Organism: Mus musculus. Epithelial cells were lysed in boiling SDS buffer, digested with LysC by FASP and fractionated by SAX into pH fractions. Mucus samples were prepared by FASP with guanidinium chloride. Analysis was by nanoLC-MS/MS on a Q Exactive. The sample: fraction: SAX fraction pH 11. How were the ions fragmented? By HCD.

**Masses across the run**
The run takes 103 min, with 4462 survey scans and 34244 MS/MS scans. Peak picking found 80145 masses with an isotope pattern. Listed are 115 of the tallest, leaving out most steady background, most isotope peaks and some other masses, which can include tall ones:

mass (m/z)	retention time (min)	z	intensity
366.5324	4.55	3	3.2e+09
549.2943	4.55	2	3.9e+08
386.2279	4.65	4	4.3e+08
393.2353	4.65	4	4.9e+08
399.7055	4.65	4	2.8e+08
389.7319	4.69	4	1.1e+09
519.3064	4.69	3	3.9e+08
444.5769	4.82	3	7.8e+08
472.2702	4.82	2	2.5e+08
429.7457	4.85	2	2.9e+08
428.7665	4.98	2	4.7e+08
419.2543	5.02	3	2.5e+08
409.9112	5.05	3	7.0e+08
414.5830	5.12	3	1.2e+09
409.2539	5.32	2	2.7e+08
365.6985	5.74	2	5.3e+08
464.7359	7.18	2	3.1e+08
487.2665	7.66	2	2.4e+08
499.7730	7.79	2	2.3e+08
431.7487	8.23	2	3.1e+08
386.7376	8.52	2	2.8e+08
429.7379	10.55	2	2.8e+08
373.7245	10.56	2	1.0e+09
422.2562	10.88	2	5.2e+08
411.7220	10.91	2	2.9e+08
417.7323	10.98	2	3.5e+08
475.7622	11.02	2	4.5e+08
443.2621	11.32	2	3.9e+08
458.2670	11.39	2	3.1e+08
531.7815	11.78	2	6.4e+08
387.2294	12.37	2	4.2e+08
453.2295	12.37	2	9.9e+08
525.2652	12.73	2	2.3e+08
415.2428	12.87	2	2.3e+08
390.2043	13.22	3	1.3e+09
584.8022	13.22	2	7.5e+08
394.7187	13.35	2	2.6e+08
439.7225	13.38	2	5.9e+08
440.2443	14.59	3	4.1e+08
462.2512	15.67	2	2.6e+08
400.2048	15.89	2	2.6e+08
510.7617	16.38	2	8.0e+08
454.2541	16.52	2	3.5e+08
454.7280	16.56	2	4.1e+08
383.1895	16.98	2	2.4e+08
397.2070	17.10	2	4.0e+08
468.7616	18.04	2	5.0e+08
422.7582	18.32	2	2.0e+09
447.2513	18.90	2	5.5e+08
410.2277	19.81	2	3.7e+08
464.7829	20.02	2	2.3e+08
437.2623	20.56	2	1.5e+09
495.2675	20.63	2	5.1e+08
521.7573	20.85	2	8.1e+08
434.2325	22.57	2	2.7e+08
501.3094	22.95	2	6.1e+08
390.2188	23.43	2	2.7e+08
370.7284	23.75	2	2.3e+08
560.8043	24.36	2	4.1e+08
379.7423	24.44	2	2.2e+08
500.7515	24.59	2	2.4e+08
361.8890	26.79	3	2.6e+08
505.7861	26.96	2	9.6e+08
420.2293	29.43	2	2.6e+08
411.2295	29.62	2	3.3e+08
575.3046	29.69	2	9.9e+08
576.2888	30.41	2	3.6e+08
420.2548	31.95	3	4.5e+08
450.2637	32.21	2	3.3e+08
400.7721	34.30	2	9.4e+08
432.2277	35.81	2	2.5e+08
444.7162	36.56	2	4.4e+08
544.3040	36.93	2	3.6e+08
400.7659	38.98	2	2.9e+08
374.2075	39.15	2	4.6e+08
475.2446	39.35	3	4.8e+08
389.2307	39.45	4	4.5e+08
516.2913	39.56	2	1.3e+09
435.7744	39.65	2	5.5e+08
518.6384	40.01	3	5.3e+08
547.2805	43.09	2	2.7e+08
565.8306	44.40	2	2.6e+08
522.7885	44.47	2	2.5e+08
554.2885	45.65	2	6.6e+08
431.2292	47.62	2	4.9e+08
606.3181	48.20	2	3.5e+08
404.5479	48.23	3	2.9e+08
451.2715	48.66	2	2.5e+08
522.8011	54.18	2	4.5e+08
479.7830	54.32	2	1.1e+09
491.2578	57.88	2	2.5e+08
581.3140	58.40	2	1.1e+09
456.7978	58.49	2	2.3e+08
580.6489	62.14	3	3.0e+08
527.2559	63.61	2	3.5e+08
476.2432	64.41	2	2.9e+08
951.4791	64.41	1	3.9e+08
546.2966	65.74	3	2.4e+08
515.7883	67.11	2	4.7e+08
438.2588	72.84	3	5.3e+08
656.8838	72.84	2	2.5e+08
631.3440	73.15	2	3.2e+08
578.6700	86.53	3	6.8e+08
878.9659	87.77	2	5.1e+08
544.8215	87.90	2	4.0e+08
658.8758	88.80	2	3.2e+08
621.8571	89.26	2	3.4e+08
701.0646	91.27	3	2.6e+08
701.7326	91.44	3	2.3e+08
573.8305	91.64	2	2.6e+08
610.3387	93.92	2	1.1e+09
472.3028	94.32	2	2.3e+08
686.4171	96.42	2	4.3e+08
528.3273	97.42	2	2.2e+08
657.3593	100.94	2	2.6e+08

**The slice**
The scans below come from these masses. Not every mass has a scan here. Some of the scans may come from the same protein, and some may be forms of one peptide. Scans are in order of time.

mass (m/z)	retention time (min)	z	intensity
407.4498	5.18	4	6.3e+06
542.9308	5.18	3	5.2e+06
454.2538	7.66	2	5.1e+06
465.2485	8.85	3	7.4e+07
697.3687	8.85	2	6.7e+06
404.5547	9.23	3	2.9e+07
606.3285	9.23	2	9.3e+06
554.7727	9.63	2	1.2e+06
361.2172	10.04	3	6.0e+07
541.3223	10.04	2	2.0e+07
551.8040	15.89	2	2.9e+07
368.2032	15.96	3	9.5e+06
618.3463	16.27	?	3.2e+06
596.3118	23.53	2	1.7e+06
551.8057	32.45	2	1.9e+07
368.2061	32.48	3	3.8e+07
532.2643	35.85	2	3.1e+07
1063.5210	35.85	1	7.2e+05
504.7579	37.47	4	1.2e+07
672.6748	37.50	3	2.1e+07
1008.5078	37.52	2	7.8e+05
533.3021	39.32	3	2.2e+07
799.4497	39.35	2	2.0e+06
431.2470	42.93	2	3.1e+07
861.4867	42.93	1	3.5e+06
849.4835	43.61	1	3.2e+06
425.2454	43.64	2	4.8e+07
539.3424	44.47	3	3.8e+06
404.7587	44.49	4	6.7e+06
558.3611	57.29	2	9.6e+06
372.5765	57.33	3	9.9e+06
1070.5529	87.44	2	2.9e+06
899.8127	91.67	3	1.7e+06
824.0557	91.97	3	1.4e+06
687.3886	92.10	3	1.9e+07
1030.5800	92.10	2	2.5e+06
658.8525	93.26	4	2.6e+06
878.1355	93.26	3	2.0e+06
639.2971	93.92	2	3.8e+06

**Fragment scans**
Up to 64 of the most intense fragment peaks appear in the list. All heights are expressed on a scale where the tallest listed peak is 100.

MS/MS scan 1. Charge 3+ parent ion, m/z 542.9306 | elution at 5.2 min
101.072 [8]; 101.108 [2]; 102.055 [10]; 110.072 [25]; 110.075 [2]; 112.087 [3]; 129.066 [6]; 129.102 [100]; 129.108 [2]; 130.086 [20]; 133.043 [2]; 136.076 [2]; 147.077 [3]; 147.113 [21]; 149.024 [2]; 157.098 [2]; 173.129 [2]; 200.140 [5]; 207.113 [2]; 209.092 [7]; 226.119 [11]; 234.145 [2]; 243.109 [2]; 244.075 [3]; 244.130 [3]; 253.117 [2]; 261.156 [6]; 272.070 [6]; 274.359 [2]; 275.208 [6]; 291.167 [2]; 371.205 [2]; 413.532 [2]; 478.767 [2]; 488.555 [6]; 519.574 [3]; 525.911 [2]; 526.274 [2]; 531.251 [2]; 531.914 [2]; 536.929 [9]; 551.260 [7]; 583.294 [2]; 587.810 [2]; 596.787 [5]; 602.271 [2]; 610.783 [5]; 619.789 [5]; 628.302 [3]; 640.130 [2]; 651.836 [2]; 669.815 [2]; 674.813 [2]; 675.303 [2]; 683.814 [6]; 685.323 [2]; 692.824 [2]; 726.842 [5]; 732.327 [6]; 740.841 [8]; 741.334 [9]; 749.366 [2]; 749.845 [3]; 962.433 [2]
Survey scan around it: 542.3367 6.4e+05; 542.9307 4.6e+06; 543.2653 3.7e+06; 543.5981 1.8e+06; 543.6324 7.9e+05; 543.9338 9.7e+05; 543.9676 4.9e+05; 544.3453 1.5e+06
Ion assignments: y1-H2O (129.10), Imm-H (110.07), y1 (147.11), y1-NH3 (130.09), a1 (102.06), precursor-H2O+++ (536.93), b11++ (740.84), Imm-Q (101.07), b8++ (551.26), b10++ (683.81), y2 (261.16), b11-NH3++ (732.33), b2-H2O (272.07), b9++ (619.79), b9-H2O++ (610.78), y2-NH3 (244.13), Imm-R-NH3 (112.09), Imm-K (101.11), y3-H2O (371.21), Imm-C(cam) (133.04), b10-H2O++ (674.81), b10-NH3++ (675.30), y4 (526.27), y11++ (749.37)
Best match: EC(+57.02)ERLQERHQNK
Reliability: 0.90
Could also be: none found

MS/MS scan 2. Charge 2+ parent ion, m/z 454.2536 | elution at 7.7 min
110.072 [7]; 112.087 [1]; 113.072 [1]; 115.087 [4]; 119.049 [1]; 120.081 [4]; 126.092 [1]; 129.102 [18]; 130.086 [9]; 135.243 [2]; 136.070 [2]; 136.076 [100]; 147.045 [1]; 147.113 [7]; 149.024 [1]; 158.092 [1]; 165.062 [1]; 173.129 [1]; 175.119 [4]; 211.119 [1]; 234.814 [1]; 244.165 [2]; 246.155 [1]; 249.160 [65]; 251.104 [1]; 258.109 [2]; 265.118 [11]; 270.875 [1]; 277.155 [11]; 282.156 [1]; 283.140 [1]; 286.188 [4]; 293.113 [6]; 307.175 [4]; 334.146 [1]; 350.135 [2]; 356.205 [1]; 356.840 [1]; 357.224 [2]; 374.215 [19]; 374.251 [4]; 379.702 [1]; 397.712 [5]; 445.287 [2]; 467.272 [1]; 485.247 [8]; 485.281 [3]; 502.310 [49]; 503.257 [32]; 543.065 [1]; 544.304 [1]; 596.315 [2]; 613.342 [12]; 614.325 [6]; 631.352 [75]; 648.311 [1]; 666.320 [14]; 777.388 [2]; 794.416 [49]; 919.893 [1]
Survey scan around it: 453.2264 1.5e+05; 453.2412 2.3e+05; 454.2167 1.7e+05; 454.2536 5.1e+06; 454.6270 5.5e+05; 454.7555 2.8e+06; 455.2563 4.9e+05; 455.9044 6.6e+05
Ion assignments: Imm-Y (136.08), y6 (631.35), a2 (249.16), y7 (794.42), y5 (502.31), y1-H2O (129.10), y6-H2O (613.34), internal YE-CO (265.12), b2 (277.16), y1-NH3 (130.09), y1 (147.11), internal YE (293.11), y6-NH3 (614.33), y7++ (397.71), y6-H2O++ (307.18), y3 (374.25), y2-NH3 (286.19), y5-NH3 (485.28), y4 (445.29), y7-NH3 (777.39), y3-NH3 (357.22), internal YEG (350.14), internal EGA (258.11), internal GAAR (356.21), Imm-R-NH3 (112.09)
Best match: IYEGAARK
Reliability: 0.98
Could also be: none found

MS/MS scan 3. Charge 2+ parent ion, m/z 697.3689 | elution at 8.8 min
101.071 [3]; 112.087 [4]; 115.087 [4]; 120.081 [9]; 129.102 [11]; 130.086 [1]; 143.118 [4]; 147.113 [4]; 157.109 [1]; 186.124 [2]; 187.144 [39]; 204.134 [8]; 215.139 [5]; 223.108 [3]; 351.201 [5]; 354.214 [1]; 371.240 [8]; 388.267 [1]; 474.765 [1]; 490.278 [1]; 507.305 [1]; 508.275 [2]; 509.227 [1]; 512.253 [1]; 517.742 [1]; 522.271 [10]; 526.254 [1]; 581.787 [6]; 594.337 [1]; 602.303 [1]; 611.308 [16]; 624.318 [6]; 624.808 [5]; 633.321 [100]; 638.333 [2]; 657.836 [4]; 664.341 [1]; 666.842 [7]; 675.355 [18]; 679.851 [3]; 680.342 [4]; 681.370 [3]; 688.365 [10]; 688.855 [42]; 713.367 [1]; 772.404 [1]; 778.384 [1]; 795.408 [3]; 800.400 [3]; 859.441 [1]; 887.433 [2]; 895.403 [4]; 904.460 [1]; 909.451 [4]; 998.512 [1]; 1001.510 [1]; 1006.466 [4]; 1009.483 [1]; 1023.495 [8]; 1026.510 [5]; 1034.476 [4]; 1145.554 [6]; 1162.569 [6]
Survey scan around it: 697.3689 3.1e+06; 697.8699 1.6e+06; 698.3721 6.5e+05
Ion assignments: precursor-NH3++ (688.86), a2 (187.14), y1-H2O (129.10), b9++ (522.27), precursor-H2O++ (688.37), Imm-F (120.08), y9 (1023.50), y2 (204.13), b3 (371.24), y10-NH3++ (581.79), y10-NH3 (1162.57), b11++ (624.32), b9-NH3 (1026.51), y3 (351.20), b2 (215.14), y1 (147.11), y9-NH3 (1006.47), Imm-R-NH3 (112.09), y8 (909.45), y6 (681.37), b7 (800.40), y7 (795.41), y2-H2O (186.12), b8 (887.43), y11-NH3++ (638.33), y1-NH3 (130.09), b3-NH3 (354.21), y7-NH3 (778.38), y5 (594.34), y4-NH3 (490.28), b6 (713.37), a7 (772.40), y6-NH3 (664.34), a8 (859.44), y9++ (512.25), y4 (507.31)
Best match: TIRNNNSSRFGK
Reliability: 0.99
Could also be: none found

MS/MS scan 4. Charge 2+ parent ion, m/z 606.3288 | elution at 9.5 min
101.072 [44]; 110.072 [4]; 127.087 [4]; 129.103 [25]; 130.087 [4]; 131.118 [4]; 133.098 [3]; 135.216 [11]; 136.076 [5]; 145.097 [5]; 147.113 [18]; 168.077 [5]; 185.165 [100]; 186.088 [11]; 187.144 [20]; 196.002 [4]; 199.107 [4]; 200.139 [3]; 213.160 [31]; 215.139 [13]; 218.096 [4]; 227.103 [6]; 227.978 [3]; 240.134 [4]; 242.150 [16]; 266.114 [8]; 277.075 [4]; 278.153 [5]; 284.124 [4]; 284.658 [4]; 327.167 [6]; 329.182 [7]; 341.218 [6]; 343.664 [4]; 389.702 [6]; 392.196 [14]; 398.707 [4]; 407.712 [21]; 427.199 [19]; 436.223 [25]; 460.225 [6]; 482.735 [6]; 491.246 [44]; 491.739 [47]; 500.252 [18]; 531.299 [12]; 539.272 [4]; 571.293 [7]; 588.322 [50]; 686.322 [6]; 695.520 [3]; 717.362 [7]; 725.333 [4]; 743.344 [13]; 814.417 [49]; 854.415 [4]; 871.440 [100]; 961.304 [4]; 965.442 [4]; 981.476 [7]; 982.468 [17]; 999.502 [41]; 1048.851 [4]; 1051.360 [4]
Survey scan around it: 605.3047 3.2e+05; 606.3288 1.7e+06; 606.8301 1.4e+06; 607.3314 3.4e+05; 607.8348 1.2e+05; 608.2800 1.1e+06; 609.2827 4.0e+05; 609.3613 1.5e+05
Ion assignments: a2 (185.17), y9 (871.44), y6 (588.32), y8 (814.42), y10-NH3++ (491.74), y10-H2O++ (491.25), Imm-Q (101.07), y10 (999.50), b2 (213.16), y9++ (436.22), y1-H2O (129.10), y8++ (407.71), y10++ (500.25), y1 (147.11), y10-NH3 (982.47), internal IQ (242.15), y5 (531.30), internal QG (186.09), internal GPE-H2O (266.11), y7 (717.36), y6-NH3 (571.29), internal PE (227.10), b3 (341.22), y1-NH3 (130.09), internal PE-CO (199.11), y8-H2O++ (398.71), y9-NH3 (854.42), internal GPE (284.12)
Best match: VIQGPEGGGNRK
Reliability: 0.99
Could also be: none found

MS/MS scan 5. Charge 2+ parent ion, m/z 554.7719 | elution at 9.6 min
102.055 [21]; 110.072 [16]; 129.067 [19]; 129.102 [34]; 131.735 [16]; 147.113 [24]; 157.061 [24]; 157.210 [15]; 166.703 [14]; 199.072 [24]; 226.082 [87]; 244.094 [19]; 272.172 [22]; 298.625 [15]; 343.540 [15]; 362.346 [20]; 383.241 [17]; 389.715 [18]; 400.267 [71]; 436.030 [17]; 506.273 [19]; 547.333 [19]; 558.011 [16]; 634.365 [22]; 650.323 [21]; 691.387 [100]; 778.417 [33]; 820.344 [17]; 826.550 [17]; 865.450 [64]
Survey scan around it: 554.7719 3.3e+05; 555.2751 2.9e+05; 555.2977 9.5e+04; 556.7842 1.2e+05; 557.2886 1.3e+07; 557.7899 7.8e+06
Ion assignments: y6 (691.39), b2-H2O (226.08), y3 (400.27), y8 (865.45), y1-H2O (129.10), y7 (778.42), y1 (147.11), y5 (634.37), a1 (102.06), b2 (244.09), y4 (547.33), y7++ (389.72), y3-NH3 (383.24)
Best match: ENSSGSFPRK
Reliability: 0.99
Could also be: none found

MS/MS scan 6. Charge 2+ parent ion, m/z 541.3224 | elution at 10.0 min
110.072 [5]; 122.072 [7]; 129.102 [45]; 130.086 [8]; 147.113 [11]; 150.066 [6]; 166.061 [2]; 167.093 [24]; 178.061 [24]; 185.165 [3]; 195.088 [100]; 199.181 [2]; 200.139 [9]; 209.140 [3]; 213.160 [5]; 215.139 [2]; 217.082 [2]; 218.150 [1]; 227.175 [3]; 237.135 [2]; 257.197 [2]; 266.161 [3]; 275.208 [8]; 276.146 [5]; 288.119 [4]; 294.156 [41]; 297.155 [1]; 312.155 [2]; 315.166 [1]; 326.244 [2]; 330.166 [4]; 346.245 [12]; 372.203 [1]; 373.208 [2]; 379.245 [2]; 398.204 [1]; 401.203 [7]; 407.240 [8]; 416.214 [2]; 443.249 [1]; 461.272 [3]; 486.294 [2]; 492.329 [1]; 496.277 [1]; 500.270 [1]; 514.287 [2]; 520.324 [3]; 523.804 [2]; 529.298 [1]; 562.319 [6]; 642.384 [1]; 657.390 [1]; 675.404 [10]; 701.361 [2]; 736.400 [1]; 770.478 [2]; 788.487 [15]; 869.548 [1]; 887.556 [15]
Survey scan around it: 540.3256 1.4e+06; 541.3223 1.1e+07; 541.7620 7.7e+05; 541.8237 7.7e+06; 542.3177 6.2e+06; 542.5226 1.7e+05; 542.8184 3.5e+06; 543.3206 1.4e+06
Ion assignments: b2 (195.09), y1-H2O (129.10), b3 (294.16), a2 (167.09), y7 (788.49), y8 (887.56), y3 (346.25), y1 (147.11), y6 (675.40), internal AK (200.14), b4 (407.24), y2 (275.21), y1-NH3 (130.09), internal LTDA (401.20), y5 (562.32), Imm-H (110.07), internal VI (213.16), b3-H2O (276.15), internal LTD (330.17), internal TDA (288.12), y4 (461.27), b5 (520.32), internal IL (227.18), internal HV-CO (209.14), a3 (266.16), internal VI-CO (185.17), internal HV (237.14), a4 (379.25), y2-H2O (257.20), internal IL-CO (199.18), internal LTD-H2O (312.16), internal VIL (326.24), internal LT (215.14), internal TDAK (416.21), internal TD (217.08), y7-H2O (770.48), internal DAK (315.17), internal ILTD (443.25), b7 (736.40), y8-H2O (869.55), a5 (492.33), y6-H2O (657.39)
Best match: GHVILTDAKK
Reliability: 0.99
Could also be: none found

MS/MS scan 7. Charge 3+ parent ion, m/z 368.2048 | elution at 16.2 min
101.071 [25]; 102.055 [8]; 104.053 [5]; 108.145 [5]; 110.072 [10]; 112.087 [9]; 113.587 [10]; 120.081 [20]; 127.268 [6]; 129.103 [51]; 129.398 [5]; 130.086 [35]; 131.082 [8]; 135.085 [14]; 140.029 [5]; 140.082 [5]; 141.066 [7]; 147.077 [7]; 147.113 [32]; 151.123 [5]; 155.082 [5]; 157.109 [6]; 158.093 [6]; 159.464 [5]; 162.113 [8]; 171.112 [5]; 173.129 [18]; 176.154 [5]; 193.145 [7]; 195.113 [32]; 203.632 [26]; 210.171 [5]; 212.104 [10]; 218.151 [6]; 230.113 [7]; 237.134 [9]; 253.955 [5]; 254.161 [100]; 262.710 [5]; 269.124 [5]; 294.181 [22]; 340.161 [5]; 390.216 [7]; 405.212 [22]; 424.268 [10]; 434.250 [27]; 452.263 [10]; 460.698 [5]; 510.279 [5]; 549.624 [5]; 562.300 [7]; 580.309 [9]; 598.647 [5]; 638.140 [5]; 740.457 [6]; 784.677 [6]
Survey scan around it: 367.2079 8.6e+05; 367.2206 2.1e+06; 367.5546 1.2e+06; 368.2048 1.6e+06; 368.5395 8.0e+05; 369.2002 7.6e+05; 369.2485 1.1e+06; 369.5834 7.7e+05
Ion assignments: b2 (254.16), y1-H2O (129.10), y1-NH3 (130.09), internal PP (195.11), y1 (147.11), b4-H2O (434.25), Imm-Q (101.07), y2 (294.18), b8++ (405.21), Imm-F (120.08), b4 (452.26), a4 (424.27), internal TQ-H2O (212.10), Imm-R-NH3 (112.09), b2-NH3 (237.13), y5 (580.31), internal TQ (230.11)
Best match: RPPTAGTQFK
Reliability: 0.99
Could also be: none found

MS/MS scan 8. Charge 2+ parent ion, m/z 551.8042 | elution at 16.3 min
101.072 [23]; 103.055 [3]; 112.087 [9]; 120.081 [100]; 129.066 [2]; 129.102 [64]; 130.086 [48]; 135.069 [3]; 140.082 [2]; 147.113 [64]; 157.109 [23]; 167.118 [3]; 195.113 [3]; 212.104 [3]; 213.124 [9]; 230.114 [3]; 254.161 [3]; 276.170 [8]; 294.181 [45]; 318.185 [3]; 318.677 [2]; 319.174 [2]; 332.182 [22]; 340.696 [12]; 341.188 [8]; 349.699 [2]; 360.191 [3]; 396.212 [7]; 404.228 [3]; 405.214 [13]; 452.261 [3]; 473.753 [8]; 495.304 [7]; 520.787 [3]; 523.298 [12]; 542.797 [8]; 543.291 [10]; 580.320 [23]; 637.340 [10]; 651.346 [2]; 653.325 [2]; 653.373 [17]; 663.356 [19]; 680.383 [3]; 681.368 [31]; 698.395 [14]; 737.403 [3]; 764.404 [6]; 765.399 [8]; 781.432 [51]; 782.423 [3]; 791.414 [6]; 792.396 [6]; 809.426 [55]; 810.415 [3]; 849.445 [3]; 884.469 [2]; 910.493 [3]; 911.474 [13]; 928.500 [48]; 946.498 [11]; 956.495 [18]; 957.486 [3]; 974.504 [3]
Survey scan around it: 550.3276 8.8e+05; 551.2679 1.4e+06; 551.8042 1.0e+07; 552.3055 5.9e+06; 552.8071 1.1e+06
The same neutral mass as scan 7, at another charge and at about the same time. The peaks in common include that scan's b2, b4, b8++, y1 and y2.
Ion assignments: Imm-F (120.08), y1-H2O (129.10), y1 (147.11), b8 (809.43), a8 (781.43), y1-NH3 (130.09), a9 (928.50), y2 (294.18), b7 (681.37), b6 (580.32), Imm-Q (101.07), b7-H2O++ (332.18), b7-H2O (663.36), b9 (956.50), a7 (653.37), b8++ (405.21), b5 (523.30), y9 (946.50), precursor-NH3++ (543.29), Imm-R-NH3 (112.09), precursor-H2O++ (542.80), b7++ (341.19), y9++ (473.75), y2-H2O (276.17), b8-H2O++ (396.21), a5 (495.30), b8-NH3 (792.40), b8-H2O (791.41), b4 (452.26), internal PP-CO (167.12), b2 (254.16), internal TQ (230.11), internal TQ-H2O (212.10), y3-H2O (404.23), internal PP (195.11), y8 (849.45), internal AG (129.07), y6 (651.35)
Best match: RPPTAGTQFK
Reliability: 0.99
Could also be: none found

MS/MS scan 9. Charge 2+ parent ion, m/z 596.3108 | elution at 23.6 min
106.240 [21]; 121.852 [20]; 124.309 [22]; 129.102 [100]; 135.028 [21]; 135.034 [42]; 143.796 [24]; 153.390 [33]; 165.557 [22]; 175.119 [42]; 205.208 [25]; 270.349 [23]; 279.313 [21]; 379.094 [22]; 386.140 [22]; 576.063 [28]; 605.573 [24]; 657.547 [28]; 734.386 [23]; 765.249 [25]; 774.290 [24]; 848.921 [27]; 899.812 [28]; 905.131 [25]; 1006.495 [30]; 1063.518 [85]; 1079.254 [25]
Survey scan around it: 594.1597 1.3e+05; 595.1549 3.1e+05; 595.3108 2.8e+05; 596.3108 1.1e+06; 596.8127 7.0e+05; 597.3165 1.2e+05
Ion assignments: y10 (1063.52), y1 (175.12), y9 (1006.50), y6 (734.39)
Best match: KGSNAMEVTVR
Reliability: 0.90
Could also be: none found

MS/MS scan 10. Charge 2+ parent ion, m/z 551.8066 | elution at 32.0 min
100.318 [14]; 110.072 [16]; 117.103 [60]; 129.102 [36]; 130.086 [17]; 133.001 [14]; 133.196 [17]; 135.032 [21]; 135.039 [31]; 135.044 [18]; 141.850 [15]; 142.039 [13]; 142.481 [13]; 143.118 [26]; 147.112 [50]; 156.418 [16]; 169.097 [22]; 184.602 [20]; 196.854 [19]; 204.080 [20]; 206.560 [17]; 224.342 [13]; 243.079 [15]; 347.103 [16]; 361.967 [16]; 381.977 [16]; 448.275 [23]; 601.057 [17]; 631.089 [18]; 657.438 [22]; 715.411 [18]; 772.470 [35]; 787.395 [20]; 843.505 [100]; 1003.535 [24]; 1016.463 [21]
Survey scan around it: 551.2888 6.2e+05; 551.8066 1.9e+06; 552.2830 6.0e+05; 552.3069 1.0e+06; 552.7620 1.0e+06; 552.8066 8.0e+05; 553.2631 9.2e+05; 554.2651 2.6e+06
Ion assignments: y8 (843.51), y1 (147.11), y1-H2O (129.10), y7 (772.47), y9 (1003.54), y6 (657.44), y1-NH3 (130.09), internal C(+57.02)AD (347.10)
Best match: VC(+57.02)ADLIRGAK
Reliability: 0.99
Could also be: none found

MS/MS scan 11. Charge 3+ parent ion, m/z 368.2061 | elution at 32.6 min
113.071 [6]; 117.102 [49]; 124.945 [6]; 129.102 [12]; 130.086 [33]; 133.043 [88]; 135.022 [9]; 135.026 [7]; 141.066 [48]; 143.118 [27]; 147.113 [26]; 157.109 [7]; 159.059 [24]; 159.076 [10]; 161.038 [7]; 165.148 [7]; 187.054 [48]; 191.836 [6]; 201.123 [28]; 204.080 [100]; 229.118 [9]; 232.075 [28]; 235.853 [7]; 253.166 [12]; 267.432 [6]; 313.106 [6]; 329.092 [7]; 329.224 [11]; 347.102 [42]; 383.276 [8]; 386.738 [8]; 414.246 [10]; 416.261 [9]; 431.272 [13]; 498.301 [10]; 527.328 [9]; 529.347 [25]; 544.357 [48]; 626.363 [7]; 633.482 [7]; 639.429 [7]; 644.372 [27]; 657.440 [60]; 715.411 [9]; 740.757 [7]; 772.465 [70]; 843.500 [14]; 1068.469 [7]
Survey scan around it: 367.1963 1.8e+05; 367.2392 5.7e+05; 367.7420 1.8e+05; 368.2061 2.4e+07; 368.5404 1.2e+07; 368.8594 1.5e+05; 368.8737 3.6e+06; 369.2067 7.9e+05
Same neutral mass as scan 10, in a different charge state. Shared peaks include scan 10's y1, y6, y7 and y8.
Ion assignments: Imm-C(cam) (133.04), y7 (772.47), y6 (657.44), y5 (544.36), internal C(+57.02)AD (347.10), y1-NH3 (130.09), y2-NH3 (201.12), y1 (147.11), y8 (843.50), y4 (431.27), y1-H2O (129.10), y6++ (329.22), y4-NH3 (414.25), internal DLIR (498.30), y5-NH3 (527.33), internal LIR (383.28), y7++ (386.74)
Best match: VC(+57.02)ADLIRGAK
Reliability: 0.99
Could also be: none found

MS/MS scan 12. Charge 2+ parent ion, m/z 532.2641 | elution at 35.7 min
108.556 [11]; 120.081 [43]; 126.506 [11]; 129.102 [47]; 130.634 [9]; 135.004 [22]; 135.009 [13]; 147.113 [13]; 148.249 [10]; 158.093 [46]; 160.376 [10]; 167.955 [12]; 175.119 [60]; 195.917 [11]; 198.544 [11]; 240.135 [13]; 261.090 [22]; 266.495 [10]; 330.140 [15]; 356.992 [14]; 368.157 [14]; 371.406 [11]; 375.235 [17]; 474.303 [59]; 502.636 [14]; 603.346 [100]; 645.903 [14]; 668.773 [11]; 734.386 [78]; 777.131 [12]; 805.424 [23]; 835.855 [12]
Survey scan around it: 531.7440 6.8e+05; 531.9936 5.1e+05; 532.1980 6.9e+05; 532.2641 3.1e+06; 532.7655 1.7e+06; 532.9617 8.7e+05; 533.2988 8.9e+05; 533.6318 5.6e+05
Ion assignments: y5 (603.35), y6 (734.39), y1 (175.12), y4 (474.30), y1-NH3 (158.09), y7 (805.42), internal ME (261.09), y3 (375.24), b4 (330.14)
Best match: GSNAMEVTVR
Reliability: 0.99
Could also be: none found

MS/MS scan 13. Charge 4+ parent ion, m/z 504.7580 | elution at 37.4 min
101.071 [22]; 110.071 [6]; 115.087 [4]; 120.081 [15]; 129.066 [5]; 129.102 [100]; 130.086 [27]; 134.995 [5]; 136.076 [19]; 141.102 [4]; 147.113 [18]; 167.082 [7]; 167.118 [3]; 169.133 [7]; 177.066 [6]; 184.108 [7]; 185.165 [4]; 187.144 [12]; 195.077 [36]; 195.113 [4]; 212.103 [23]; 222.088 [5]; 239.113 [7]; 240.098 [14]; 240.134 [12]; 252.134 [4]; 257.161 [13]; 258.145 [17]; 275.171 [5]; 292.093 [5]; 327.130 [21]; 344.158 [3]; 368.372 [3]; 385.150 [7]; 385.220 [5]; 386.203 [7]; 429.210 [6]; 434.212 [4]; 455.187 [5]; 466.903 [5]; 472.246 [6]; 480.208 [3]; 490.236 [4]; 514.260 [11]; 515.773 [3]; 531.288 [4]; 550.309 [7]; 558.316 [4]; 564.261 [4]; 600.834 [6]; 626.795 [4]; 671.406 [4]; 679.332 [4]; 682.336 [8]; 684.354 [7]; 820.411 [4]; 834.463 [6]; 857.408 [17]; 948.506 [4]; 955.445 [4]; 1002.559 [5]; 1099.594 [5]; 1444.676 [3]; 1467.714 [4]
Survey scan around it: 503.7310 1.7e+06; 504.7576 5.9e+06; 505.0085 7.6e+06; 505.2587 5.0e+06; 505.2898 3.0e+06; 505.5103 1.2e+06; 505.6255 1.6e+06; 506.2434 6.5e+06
Ion assignments: y1-H2O (129.10), b2-NH3 (195.08), y1-NH3 (130.09), b2 (212.10), Imm-Q (101.07), internal PND (327.13), Imm-Y (136.08), y1 (147.11), y2-NH3 (258.15), y7 (857.41), y2-H2O (257.16), y4-NH3 (514.26), y3-NH3 (386.20), a2 (184.11), y11+++ (472.25), y7++ (429.21), y3-H2O (385.22), y2 (275.17), internal PNDQ (455.19), internal RC(+57.02)IK (558.32), y4 (531.29), b12-H2O (1467.71)
Best match: NPNYIRC(+57.02)IKPNDQQQK
Reliability: 0.90
Could also be: none found

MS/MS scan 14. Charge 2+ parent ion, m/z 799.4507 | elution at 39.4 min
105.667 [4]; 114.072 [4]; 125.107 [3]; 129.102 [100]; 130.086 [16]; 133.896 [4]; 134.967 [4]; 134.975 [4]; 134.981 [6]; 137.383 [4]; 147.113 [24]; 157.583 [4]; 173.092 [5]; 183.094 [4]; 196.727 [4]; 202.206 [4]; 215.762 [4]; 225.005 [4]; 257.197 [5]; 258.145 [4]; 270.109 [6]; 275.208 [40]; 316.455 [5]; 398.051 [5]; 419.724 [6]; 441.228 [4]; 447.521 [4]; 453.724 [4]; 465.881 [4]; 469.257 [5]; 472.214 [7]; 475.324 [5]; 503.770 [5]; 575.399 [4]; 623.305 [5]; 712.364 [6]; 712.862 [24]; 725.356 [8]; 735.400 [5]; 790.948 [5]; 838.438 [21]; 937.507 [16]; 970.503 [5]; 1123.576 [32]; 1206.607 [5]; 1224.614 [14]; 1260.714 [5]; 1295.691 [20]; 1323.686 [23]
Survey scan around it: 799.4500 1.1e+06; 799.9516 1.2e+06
Ion assignments: y1-H2O (129.10), y2 (275.21), b11 (1123.58), y1 (147.11), b13 (1323.69), b8 (838.44), a13 (1295.69), b9 (937.51), y1-NH3 (130.09), b12 (1224.61), b7 (725.36), b4 (472.21), b8++ (419.72), b12-H2O (1206.61), y2-H2O (257.20), b9++ (469.26), y4 (475.32)
Best match: GREEGPVLVADTVKK
Reliability: 0.99
Could also be: none found

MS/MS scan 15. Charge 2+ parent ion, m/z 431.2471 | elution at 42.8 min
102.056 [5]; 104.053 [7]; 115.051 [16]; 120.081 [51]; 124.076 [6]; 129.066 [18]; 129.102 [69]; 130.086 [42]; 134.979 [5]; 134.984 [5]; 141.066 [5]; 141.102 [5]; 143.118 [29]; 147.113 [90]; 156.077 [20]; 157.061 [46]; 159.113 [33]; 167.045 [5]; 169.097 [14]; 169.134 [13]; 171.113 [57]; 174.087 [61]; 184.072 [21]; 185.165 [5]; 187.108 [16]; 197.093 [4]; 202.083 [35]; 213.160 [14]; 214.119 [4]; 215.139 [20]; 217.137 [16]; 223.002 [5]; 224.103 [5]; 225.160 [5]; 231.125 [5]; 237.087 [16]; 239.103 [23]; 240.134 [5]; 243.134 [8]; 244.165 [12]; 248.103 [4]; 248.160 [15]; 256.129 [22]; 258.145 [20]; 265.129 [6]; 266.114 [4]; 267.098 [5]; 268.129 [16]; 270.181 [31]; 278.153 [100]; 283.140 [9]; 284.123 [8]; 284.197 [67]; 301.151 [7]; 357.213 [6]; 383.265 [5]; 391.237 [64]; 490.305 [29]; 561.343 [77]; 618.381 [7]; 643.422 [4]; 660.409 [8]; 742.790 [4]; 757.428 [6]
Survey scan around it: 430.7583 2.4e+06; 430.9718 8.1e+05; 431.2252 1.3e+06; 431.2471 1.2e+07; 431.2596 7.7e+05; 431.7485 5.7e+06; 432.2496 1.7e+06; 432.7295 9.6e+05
Ion assignments: y2 (278.15), y1 (147.11), y5 (561.34), y1-H2O (129.10), internal AVL (284.20), y3 (391.24), a2 (174.09), internal VA (171.11), y1-NH3 (130.09), b2 (202.08), internal SV-CO (159.11), internal VAV (270.18), y4 (490.31), internal VA-CO (143.12), b2-H2O (184.07), internal SVA (258.15), internal SV (187.11), internal SV-H2O (169.10), internal VL (213.16), b3-H2O (283.14), b3-NH3 (284.12), y6 (660.41), Imm-M (104.05), b3 (301.15), internal SVAV (357.21), internal VL-CO (185.17), internal VAVL (383.27), internal SVA-H2O (240.13)
Best match: NSVAVLMK
Reliability: 0.99
Could also be: none found

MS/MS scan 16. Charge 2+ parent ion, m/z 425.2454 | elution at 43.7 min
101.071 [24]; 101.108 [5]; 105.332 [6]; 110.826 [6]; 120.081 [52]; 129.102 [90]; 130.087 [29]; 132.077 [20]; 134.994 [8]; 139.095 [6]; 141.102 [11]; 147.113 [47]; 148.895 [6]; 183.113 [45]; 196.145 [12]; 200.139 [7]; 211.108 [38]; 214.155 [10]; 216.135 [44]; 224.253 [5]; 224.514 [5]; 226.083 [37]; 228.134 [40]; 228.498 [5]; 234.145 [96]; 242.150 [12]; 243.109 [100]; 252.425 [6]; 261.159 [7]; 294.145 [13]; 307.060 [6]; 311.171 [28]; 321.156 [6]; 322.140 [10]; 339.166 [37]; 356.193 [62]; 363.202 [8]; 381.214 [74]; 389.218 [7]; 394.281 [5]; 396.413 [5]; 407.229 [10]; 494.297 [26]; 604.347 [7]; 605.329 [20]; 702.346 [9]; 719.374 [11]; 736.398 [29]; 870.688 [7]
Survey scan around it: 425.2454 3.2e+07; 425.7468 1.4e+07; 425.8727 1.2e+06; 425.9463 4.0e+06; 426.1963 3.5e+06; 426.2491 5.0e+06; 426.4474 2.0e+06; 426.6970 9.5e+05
Ion assignments: internal NQ (243.11), y2 (234.15), y1-H2O (129.10), y3 (381.21), b3 (356.19), Imm-F (120.08), y1 (147.11), y2-H2O (216.14), b2 (228.13), b2-NH3 (211.11), b3-NH3 (339.17), y1-NH3 (130.09), y6 (736.40), y4 (494.30), Imm-Q (101.07), y5-NH3 (605.33), internal QL (242.15), y6-NH3 (719.37), internal QL-CO (214.16), y3-H2O (363.20), internal QLF (389.22), a2 (200.14), internal LF (261.16), y5-H2O (604.35), Imm-K (101.11)
Best match: LNQLFSK
Reliability: 0.99
Could also be: none found

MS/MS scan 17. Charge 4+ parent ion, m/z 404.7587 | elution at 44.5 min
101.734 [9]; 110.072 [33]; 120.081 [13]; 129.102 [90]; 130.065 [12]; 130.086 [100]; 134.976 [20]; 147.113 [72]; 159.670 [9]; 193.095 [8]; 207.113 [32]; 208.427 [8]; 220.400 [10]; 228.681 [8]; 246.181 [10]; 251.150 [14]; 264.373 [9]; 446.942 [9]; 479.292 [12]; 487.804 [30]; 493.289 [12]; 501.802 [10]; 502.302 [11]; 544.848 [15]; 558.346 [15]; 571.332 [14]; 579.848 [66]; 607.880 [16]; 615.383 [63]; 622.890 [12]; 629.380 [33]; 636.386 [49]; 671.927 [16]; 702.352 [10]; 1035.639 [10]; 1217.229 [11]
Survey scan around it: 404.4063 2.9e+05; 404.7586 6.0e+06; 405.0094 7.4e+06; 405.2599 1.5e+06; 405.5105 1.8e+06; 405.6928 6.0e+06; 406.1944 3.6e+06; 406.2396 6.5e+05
Ion assignments: y1-NH3 (130.09), y1-H2O (129.10), y1 (147.11), b12++ (636.39), Imm-H (110.07), b11++ (607.88), b10++ (558.35), b2 (251.15), b9-NH3++ (493.29), b9++ 13C (502.30), y2 (246.18), b9++ (501.80)
Best match: LHGRTLRPALVGVVK
Reliability: 0.99
Could also be: none found

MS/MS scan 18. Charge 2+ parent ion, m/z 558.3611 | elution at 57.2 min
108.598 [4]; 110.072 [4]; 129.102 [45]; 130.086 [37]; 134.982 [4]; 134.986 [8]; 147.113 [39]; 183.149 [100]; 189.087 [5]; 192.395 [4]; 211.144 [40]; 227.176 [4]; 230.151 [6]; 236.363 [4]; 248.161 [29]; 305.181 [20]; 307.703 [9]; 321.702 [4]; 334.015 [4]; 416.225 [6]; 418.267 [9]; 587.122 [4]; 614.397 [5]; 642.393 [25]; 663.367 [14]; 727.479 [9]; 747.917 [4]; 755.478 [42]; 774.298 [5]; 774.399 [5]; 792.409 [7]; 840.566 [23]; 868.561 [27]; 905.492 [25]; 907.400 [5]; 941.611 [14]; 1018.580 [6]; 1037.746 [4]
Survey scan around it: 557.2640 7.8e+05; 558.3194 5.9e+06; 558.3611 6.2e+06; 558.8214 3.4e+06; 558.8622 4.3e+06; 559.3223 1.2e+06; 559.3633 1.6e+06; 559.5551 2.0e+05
Ion assignments: y1-H2O (129.10), b7 (755.48), y1 (147.11), y1-NH3 (130.09), y2 (248.16), b8 (868.56), b6 (642.39), a8 (840.57), a7 (727.48), b4 (416.23), y2-H2O (230.15), a6 (614.40), b2 (189.09), b6++ (321.70)
Best match: TSARILLLTK
Reliability: 0.99
Could also be: none found

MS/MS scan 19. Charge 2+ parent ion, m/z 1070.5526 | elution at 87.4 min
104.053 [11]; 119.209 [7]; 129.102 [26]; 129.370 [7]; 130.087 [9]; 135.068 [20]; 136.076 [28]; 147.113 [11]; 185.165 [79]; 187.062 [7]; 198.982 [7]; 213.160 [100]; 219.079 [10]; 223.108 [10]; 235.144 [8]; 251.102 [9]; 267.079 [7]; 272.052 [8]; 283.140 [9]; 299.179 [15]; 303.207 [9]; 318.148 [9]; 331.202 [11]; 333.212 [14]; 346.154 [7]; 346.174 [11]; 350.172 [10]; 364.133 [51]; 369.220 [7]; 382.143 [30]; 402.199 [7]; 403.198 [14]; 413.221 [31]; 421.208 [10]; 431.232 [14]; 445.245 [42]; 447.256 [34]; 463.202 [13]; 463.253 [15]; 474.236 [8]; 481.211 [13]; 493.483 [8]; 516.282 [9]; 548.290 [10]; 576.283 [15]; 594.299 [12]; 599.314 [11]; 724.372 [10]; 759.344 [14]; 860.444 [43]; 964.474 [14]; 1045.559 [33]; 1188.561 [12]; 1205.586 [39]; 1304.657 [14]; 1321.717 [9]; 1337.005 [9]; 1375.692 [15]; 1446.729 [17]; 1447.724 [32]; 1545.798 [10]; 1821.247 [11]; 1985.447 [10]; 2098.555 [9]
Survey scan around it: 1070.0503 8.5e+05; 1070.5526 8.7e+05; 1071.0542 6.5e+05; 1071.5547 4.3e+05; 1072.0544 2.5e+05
Ion assignments: b2 (213.16), a2 (185.17), internal MSY-H2O (364.13), y8 (860.44), y11 (1205.59), y4 (447.26), y10 (1045.56), b14-H2O (1447.72), b4-H2O (413.22), internal MSY (382.14), Imm-Y (136.08), y1-H2O (129.10), y14 (1446.73), y13 (1375.69), b5-H2O (576.28), y12 (1304.66), y3 (333.21), b4 (431.23), internal VMSY (481.21), b5 (594.30), y11-NH3 (1188.56), y1 (147.11), Imm-M (104.05), y15 (1545.80), internal MS (219.08), internal SY-CO (223.11), internal SYV (350.17), internal SYVA (421.21), internal VMS (318.15), y1-NH3 (130.09), internal SY (251.10), internal C(+57.02)GK (346.15)
Best match: LVMSYVAAVC(+57.02)GKGEQVNSVK isolated at M+1
Reliability: 0.99
Could also be: none found

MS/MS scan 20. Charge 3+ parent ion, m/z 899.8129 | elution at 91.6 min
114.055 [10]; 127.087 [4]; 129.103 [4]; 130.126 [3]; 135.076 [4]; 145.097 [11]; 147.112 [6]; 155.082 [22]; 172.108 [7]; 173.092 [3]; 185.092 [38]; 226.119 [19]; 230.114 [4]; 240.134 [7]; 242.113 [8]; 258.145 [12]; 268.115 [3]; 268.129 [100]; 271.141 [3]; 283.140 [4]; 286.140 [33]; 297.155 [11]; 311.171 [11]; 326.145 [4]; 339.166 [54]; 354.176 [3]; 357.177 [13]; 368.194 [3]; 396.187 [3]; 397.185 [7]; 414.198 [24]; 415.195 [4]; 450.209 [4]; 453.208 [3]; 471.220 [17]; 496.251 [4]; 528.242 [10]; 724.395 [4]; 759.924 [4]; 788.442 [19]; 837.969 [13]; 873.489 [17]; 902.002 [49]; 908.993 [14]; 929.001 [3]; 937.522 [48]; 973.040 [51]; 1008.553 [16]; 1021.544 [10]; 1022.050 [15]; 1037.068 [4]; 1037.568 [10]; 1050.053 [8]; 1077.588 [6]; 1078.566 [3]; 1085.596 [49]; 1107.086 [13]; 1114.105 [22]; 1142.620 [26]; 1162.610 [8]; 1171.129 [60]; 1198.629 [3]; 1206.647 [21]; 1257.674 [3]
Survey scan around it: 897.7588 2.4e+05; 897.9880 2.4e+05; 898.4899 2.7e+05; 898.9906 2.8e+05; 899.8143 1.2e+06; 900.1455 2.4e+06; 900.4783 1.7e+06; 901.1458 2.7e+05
Ion assignments: b3-H2O (268.13), y28++ (1171.13), b4-H2O (339.17), y22++ (973.04), y20++ (902.00), y25++ (1085.60), y21++ (937.52), b2 (185.09), b3 (286.14), y27++ (1142.62), b5 (414.20), internal GP (155.08), y26++ (1114.11), y29++ (1206.65), y17++ (788.44), internal PGA (226.12), y19++ (873.49), b6 (471.22), y23++ (1008.55), y18++ (837.97), b4 (357.18), a3 (258.15), internal AT-CO (145.10), internal PGAA (297.16), b7 (528.24), b1 (114.06), y28-NH3++ (1162.61), y1 (147.11), internal GP-CO (127.09), internal GPGA (283.14), internal TAG (230.11), y1-H2O (129.10), y24++ (1037.07), y16++ (759.92), b5-H2O (396.19), internal PGAAA (368.19), internal AT (173.09), b6-H2O (453.21), y21-NH3++ (929.00), internal GAAA (271.14)
Best match: (+42.01)-AATAGGGPGAAAGAVGAGGAAAASGLAVYRRK
Reliability: 0.99
Could also be: none found

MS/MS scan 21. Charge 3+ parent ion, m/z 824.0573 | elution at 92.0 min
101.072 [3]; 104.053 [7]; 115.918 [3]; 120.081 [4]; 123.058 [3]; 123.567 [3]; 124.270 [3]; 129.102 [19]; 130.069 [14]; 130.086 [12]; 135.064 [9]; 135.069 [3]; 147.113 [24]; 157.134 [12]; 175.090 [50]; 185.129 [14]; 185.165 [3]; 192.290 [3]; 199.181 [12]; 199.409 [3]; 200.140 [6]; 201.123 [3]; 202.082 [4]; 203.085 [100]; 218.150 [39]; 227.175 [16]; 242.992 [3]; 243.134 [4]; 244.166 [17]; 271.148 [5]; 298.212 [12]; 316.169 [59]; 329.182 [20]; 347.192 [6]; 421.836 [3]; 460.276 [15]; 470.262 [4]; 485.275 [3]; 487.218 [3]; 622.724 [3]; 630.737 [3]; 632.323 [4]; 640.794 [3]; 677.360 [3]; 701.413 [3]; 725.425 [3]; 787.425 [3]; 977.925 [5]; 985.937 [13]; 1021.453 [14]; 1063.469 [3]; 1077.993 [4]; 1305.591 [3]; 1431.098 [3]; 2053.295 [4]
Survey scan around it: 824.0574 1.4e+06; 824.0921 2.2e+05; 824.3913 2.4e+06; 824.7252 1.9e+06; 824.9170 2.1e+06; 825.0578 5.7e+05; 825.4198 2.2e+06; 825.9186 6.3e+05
Ion assignments: b2 (203.09), b3 (316.17), a2 (175.09), y2 (218.15), y1 (147.11), y3-H2O (329.18), y1-H2O (129.10), internal LL (227.18), y4 (460.28), y18++ (1021.45), internal AL (185.13), y17++ (985.94), internal AL-CO (157.13), y1-NH3 (130.09), internal ALL (298.21), internal LL-CO (199.18), Imm-M (104.05), y2-H2O (200.14), y3 (347.19), Imm-F (120.08), internal SN (202.08), y6 (632.32), y19++ (1077.99), internal IE (243.13), y2-NH3 (201.12)
Best match: MALLASNSC(+57.02)FIRC(+57.02)NEAGDIEAK
Reliability: 0.90
Could also be: none found

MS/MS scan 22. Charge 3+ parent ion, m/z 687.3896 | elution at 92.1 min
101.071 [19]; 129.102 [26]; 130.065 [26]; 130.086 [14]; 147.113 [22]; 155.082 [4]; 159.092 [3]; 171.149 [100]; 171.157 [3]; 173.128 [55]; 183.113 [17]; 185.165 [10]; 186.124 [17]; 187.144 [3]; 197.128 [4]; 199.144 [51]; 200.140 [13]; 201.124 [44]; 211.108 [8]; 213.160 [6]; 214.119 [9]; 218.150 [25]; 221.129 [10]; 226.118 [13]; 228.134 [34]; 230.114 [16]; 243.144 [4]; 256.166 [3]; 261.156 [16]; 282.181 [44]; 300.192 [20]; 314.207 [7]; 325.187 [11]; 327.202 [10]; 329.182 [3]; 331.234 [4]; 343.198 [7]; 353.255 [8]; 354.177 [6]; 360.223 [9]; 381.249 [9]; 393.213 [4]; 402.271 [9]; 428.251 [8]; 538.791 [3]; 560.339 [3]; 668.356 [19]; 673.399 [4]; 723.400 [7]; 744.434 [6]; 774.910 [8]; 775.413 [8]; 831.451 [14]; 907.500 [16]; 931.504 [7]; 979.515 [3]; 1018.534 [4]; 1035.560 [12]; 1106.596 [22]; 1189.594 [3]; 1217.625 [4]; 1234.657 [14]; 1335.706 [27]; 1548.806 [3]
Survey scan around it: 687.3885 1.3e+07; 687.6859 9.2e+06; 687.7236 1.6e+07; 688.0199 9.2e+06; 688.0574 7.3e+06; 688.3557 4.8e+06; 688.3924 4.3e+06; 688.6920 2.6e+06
Ion assignments: a2 (171.15), b2 (199.14), y2-NH3 (201.12), b3-H2O (282.18), internal LN (228.13), y12 (1335.71), y1-H2O (129.10), y2 (218.15), y10 (1106.60), y1 (147.11), b3 (300.19), Imm-Q (101.07), y12++ (668.36), internal NV-CO (186.12), y8 (907.50), internal TQ (230.11), y1-NH3 (130.09), y15++ (831.45), y11 (1234.66), y2-H2O (200.14), y9 (1035.56), internal VLN (327.20), internal VL-CO (185.17), y4 (402.27), b4-H2O (381.25), internal NV (214.12), y14++ 13C (775.41), internal TVLN (428.25), y14++ (774.91), y3-NH3 (314.21), y17++ (931.50), y7 (744.43), internal VL (213.16), y3 (331.23), y6 (673.40), y9-NH3 (1018.53), y11-NH3 (1217.63), y14 (1548.81), internal ALA (256.17), internal VTQ (329.18)
Best match: VVTVLNVTQAQYARDALAK
Reliability: 0.99
Could also be: none found

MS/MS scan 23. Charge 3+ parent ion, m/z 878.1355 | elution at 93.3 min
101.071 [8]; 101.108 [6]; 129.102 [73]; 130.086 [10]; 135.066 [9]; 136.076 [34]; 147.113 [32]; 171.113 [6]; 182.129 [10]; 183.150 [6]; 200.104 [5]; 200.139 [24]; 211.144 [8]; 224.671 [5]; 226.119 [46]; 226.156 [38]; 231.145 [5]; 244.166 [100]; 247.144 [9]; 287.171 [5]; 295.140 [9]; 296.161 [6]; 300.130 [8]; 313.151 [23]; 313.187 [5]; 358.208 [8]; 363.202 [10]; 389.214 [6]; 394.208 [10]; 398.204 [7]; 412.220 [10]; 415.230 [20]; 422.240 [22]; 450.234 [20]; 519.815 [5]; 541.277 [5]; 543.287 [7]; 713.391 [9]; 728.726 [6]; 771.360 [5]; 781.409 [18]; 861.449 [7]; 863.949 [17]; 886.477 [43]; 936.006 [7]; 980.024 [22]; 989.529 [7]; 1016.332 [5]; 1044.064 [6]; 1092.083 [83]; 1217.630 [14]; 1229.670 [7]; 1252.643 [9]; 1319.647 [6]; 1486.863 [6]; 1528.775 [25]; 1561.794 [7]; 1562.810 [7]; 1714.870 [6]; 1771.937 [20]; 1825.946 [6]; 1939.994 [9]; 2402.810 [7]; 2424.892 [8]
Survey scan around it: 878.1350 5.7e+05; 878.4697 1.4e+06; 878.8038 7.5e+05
Ion assignments: y2 (244.17), y20++ (1092.08), y1-H2O (129.10), internal PQ (226.12), y16++ (886.48), y2-H2O (226.16), Imm-Y (136.08), y1 (147.11), b2 (200.14), internal PQS (313.15), a4 (422.24), y4 (415.23), y16 (1771.94), b4 (450.23), y14++ (781.41), y1-NH3 (130.09), b2-H2O (182.13), internal PQSV (412.22), y7 (713.39), internal PQS-H2O (295.14), y23++ (1252.64), y3 (358.21), Imm-Q (101.07), internal QGN (300.13), internal PI (211.14), y4-NH3 (398.20), y5 (543.29), y9 (989.53), y14 13C (1562.81), y14 (1561.79), y17++ (936.01), b8 (861.45), internal IG (171.11), internal PI-CO (183.15), a1 (101.11), b3 (287.17)
Best match: KASYPQSVPIPFRGDYIGLQGNPK
Reliability: 0.99
Could also be: none found

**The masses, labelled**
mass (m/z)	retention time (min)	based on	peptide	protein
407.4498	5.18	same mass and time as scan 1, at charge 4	EC(+57.02)ERLQERHQNK	Anks4b
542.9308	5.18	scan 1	EC(+57.02)ERLQERHQNK	Anks4b
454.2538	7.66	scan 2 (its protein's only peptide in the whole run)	IYEGAARK	Commd2 (rests on one peptide)
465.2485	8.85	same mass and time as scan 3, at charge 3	TIRNNNSSRFGK	Myo1a
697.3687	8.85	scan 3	TIRNNNSSRFGK	Myo1a
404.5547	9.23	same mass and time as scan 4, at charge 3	VIQGPEGGGNRK	Myo1a
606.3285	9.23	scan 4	VIQGPEGGGNRK	Myo1a
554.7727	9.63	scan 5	ENSSGSFPRK	Relch
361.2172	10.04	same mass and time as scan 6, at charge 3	GHVILTDAKK	Myo1a
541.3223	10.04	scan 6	GHVILTDAKK	Myo1a
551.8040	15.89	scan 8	RPPTAGTQFK	Myo1a
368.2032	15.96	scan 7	RPPTAGTQFK	Myo1a
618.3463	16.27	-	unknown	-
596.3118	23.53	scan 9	KGSNAMEVTVR	Myo1a
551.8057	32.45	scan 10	VC(+57.02)ADLIRGAK	Rps20
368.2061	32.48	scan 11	VC(+57.02)ADLIRGAK	Rps20
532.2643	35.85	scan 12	GSNAMEVTVR	Myo1a
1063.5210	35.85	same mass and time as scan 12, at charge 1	GSNAMEVTVR	Myo1a
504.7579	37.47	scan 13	NPNYIRC(+57.02)IKPNDQQQK	Myo1a
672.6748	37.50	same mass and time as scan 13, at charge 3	NPNYIRC(+57.02)IKPNDQQQK	Myo1a
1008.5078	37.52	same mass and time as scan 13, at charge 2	NPNYIRC(+57.02)IKPNDQQQK	Myo1a
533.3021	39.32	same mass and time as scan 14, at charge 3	GREEGPVLVADTVKK	Myo1a
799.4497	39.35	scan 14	GREEGPVLVADTVKK	Myo1a
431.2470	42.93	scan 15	NSVAVLMK	Myo1a
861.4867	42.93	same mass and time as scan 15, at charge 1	NSVAVLMK	Myo1a
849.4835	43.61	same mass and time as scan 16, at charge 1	LNQLFSK	Myo1a
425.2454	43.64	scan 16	LNQLFSK	Myo1a
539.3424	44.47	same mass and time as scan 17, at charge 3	LHGRTLRPALVGVVK	Grpel1
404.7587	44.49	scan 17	LHGRTLRPALVGVVK	Grpel1
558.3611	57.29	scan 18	TSARILLLTK	Myo1a
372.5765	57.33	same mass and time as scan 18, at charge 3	TSARILLLTK	Myo1a
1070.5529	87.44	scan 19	LVMSYVAAVC(+57.02)GKGEQVNSVK isolated at M+1	Myo1a
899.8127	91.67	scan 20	(+42.01)-AATAGGGPGAAAGAVGAGGAAAASGLAVYRRK	Smarcc1
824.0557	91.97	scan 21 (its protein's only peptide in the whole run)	MALLASNSC(+57.02)FIRC(+57.02)NEAGDIEAK	Frg1 (rests on one peptide)
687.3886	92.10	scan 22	VVTVLNVTQAQYARDALAK	Myo1a
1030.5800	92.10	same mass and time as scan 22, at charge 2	VVTVLNVTQAQYARDALAK	Myo1a
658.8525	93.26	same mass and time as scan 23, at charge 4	KASYPQSVPIPFRGDYIGLQGNPK	Myo1a
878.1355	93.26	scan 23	KASYPQSVPIPFRGDYIGLQGNPK	Myo1a
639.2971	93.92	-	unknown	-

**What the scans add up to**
- Scans 3, 4, 6, 7, 8, 9, 12, 13, 14, 15, 16, 18, 19, 22 and 23: 14 peptides of Unconventional myosin-Ia (Myo1a, O88329). These scans cover residues 113-132, 150-161, 329-347, 472-478, 559-576, 582-597, 858-881, 887-901, 909-928, 1016-1027 and 1033-1043 of its 1043 residues.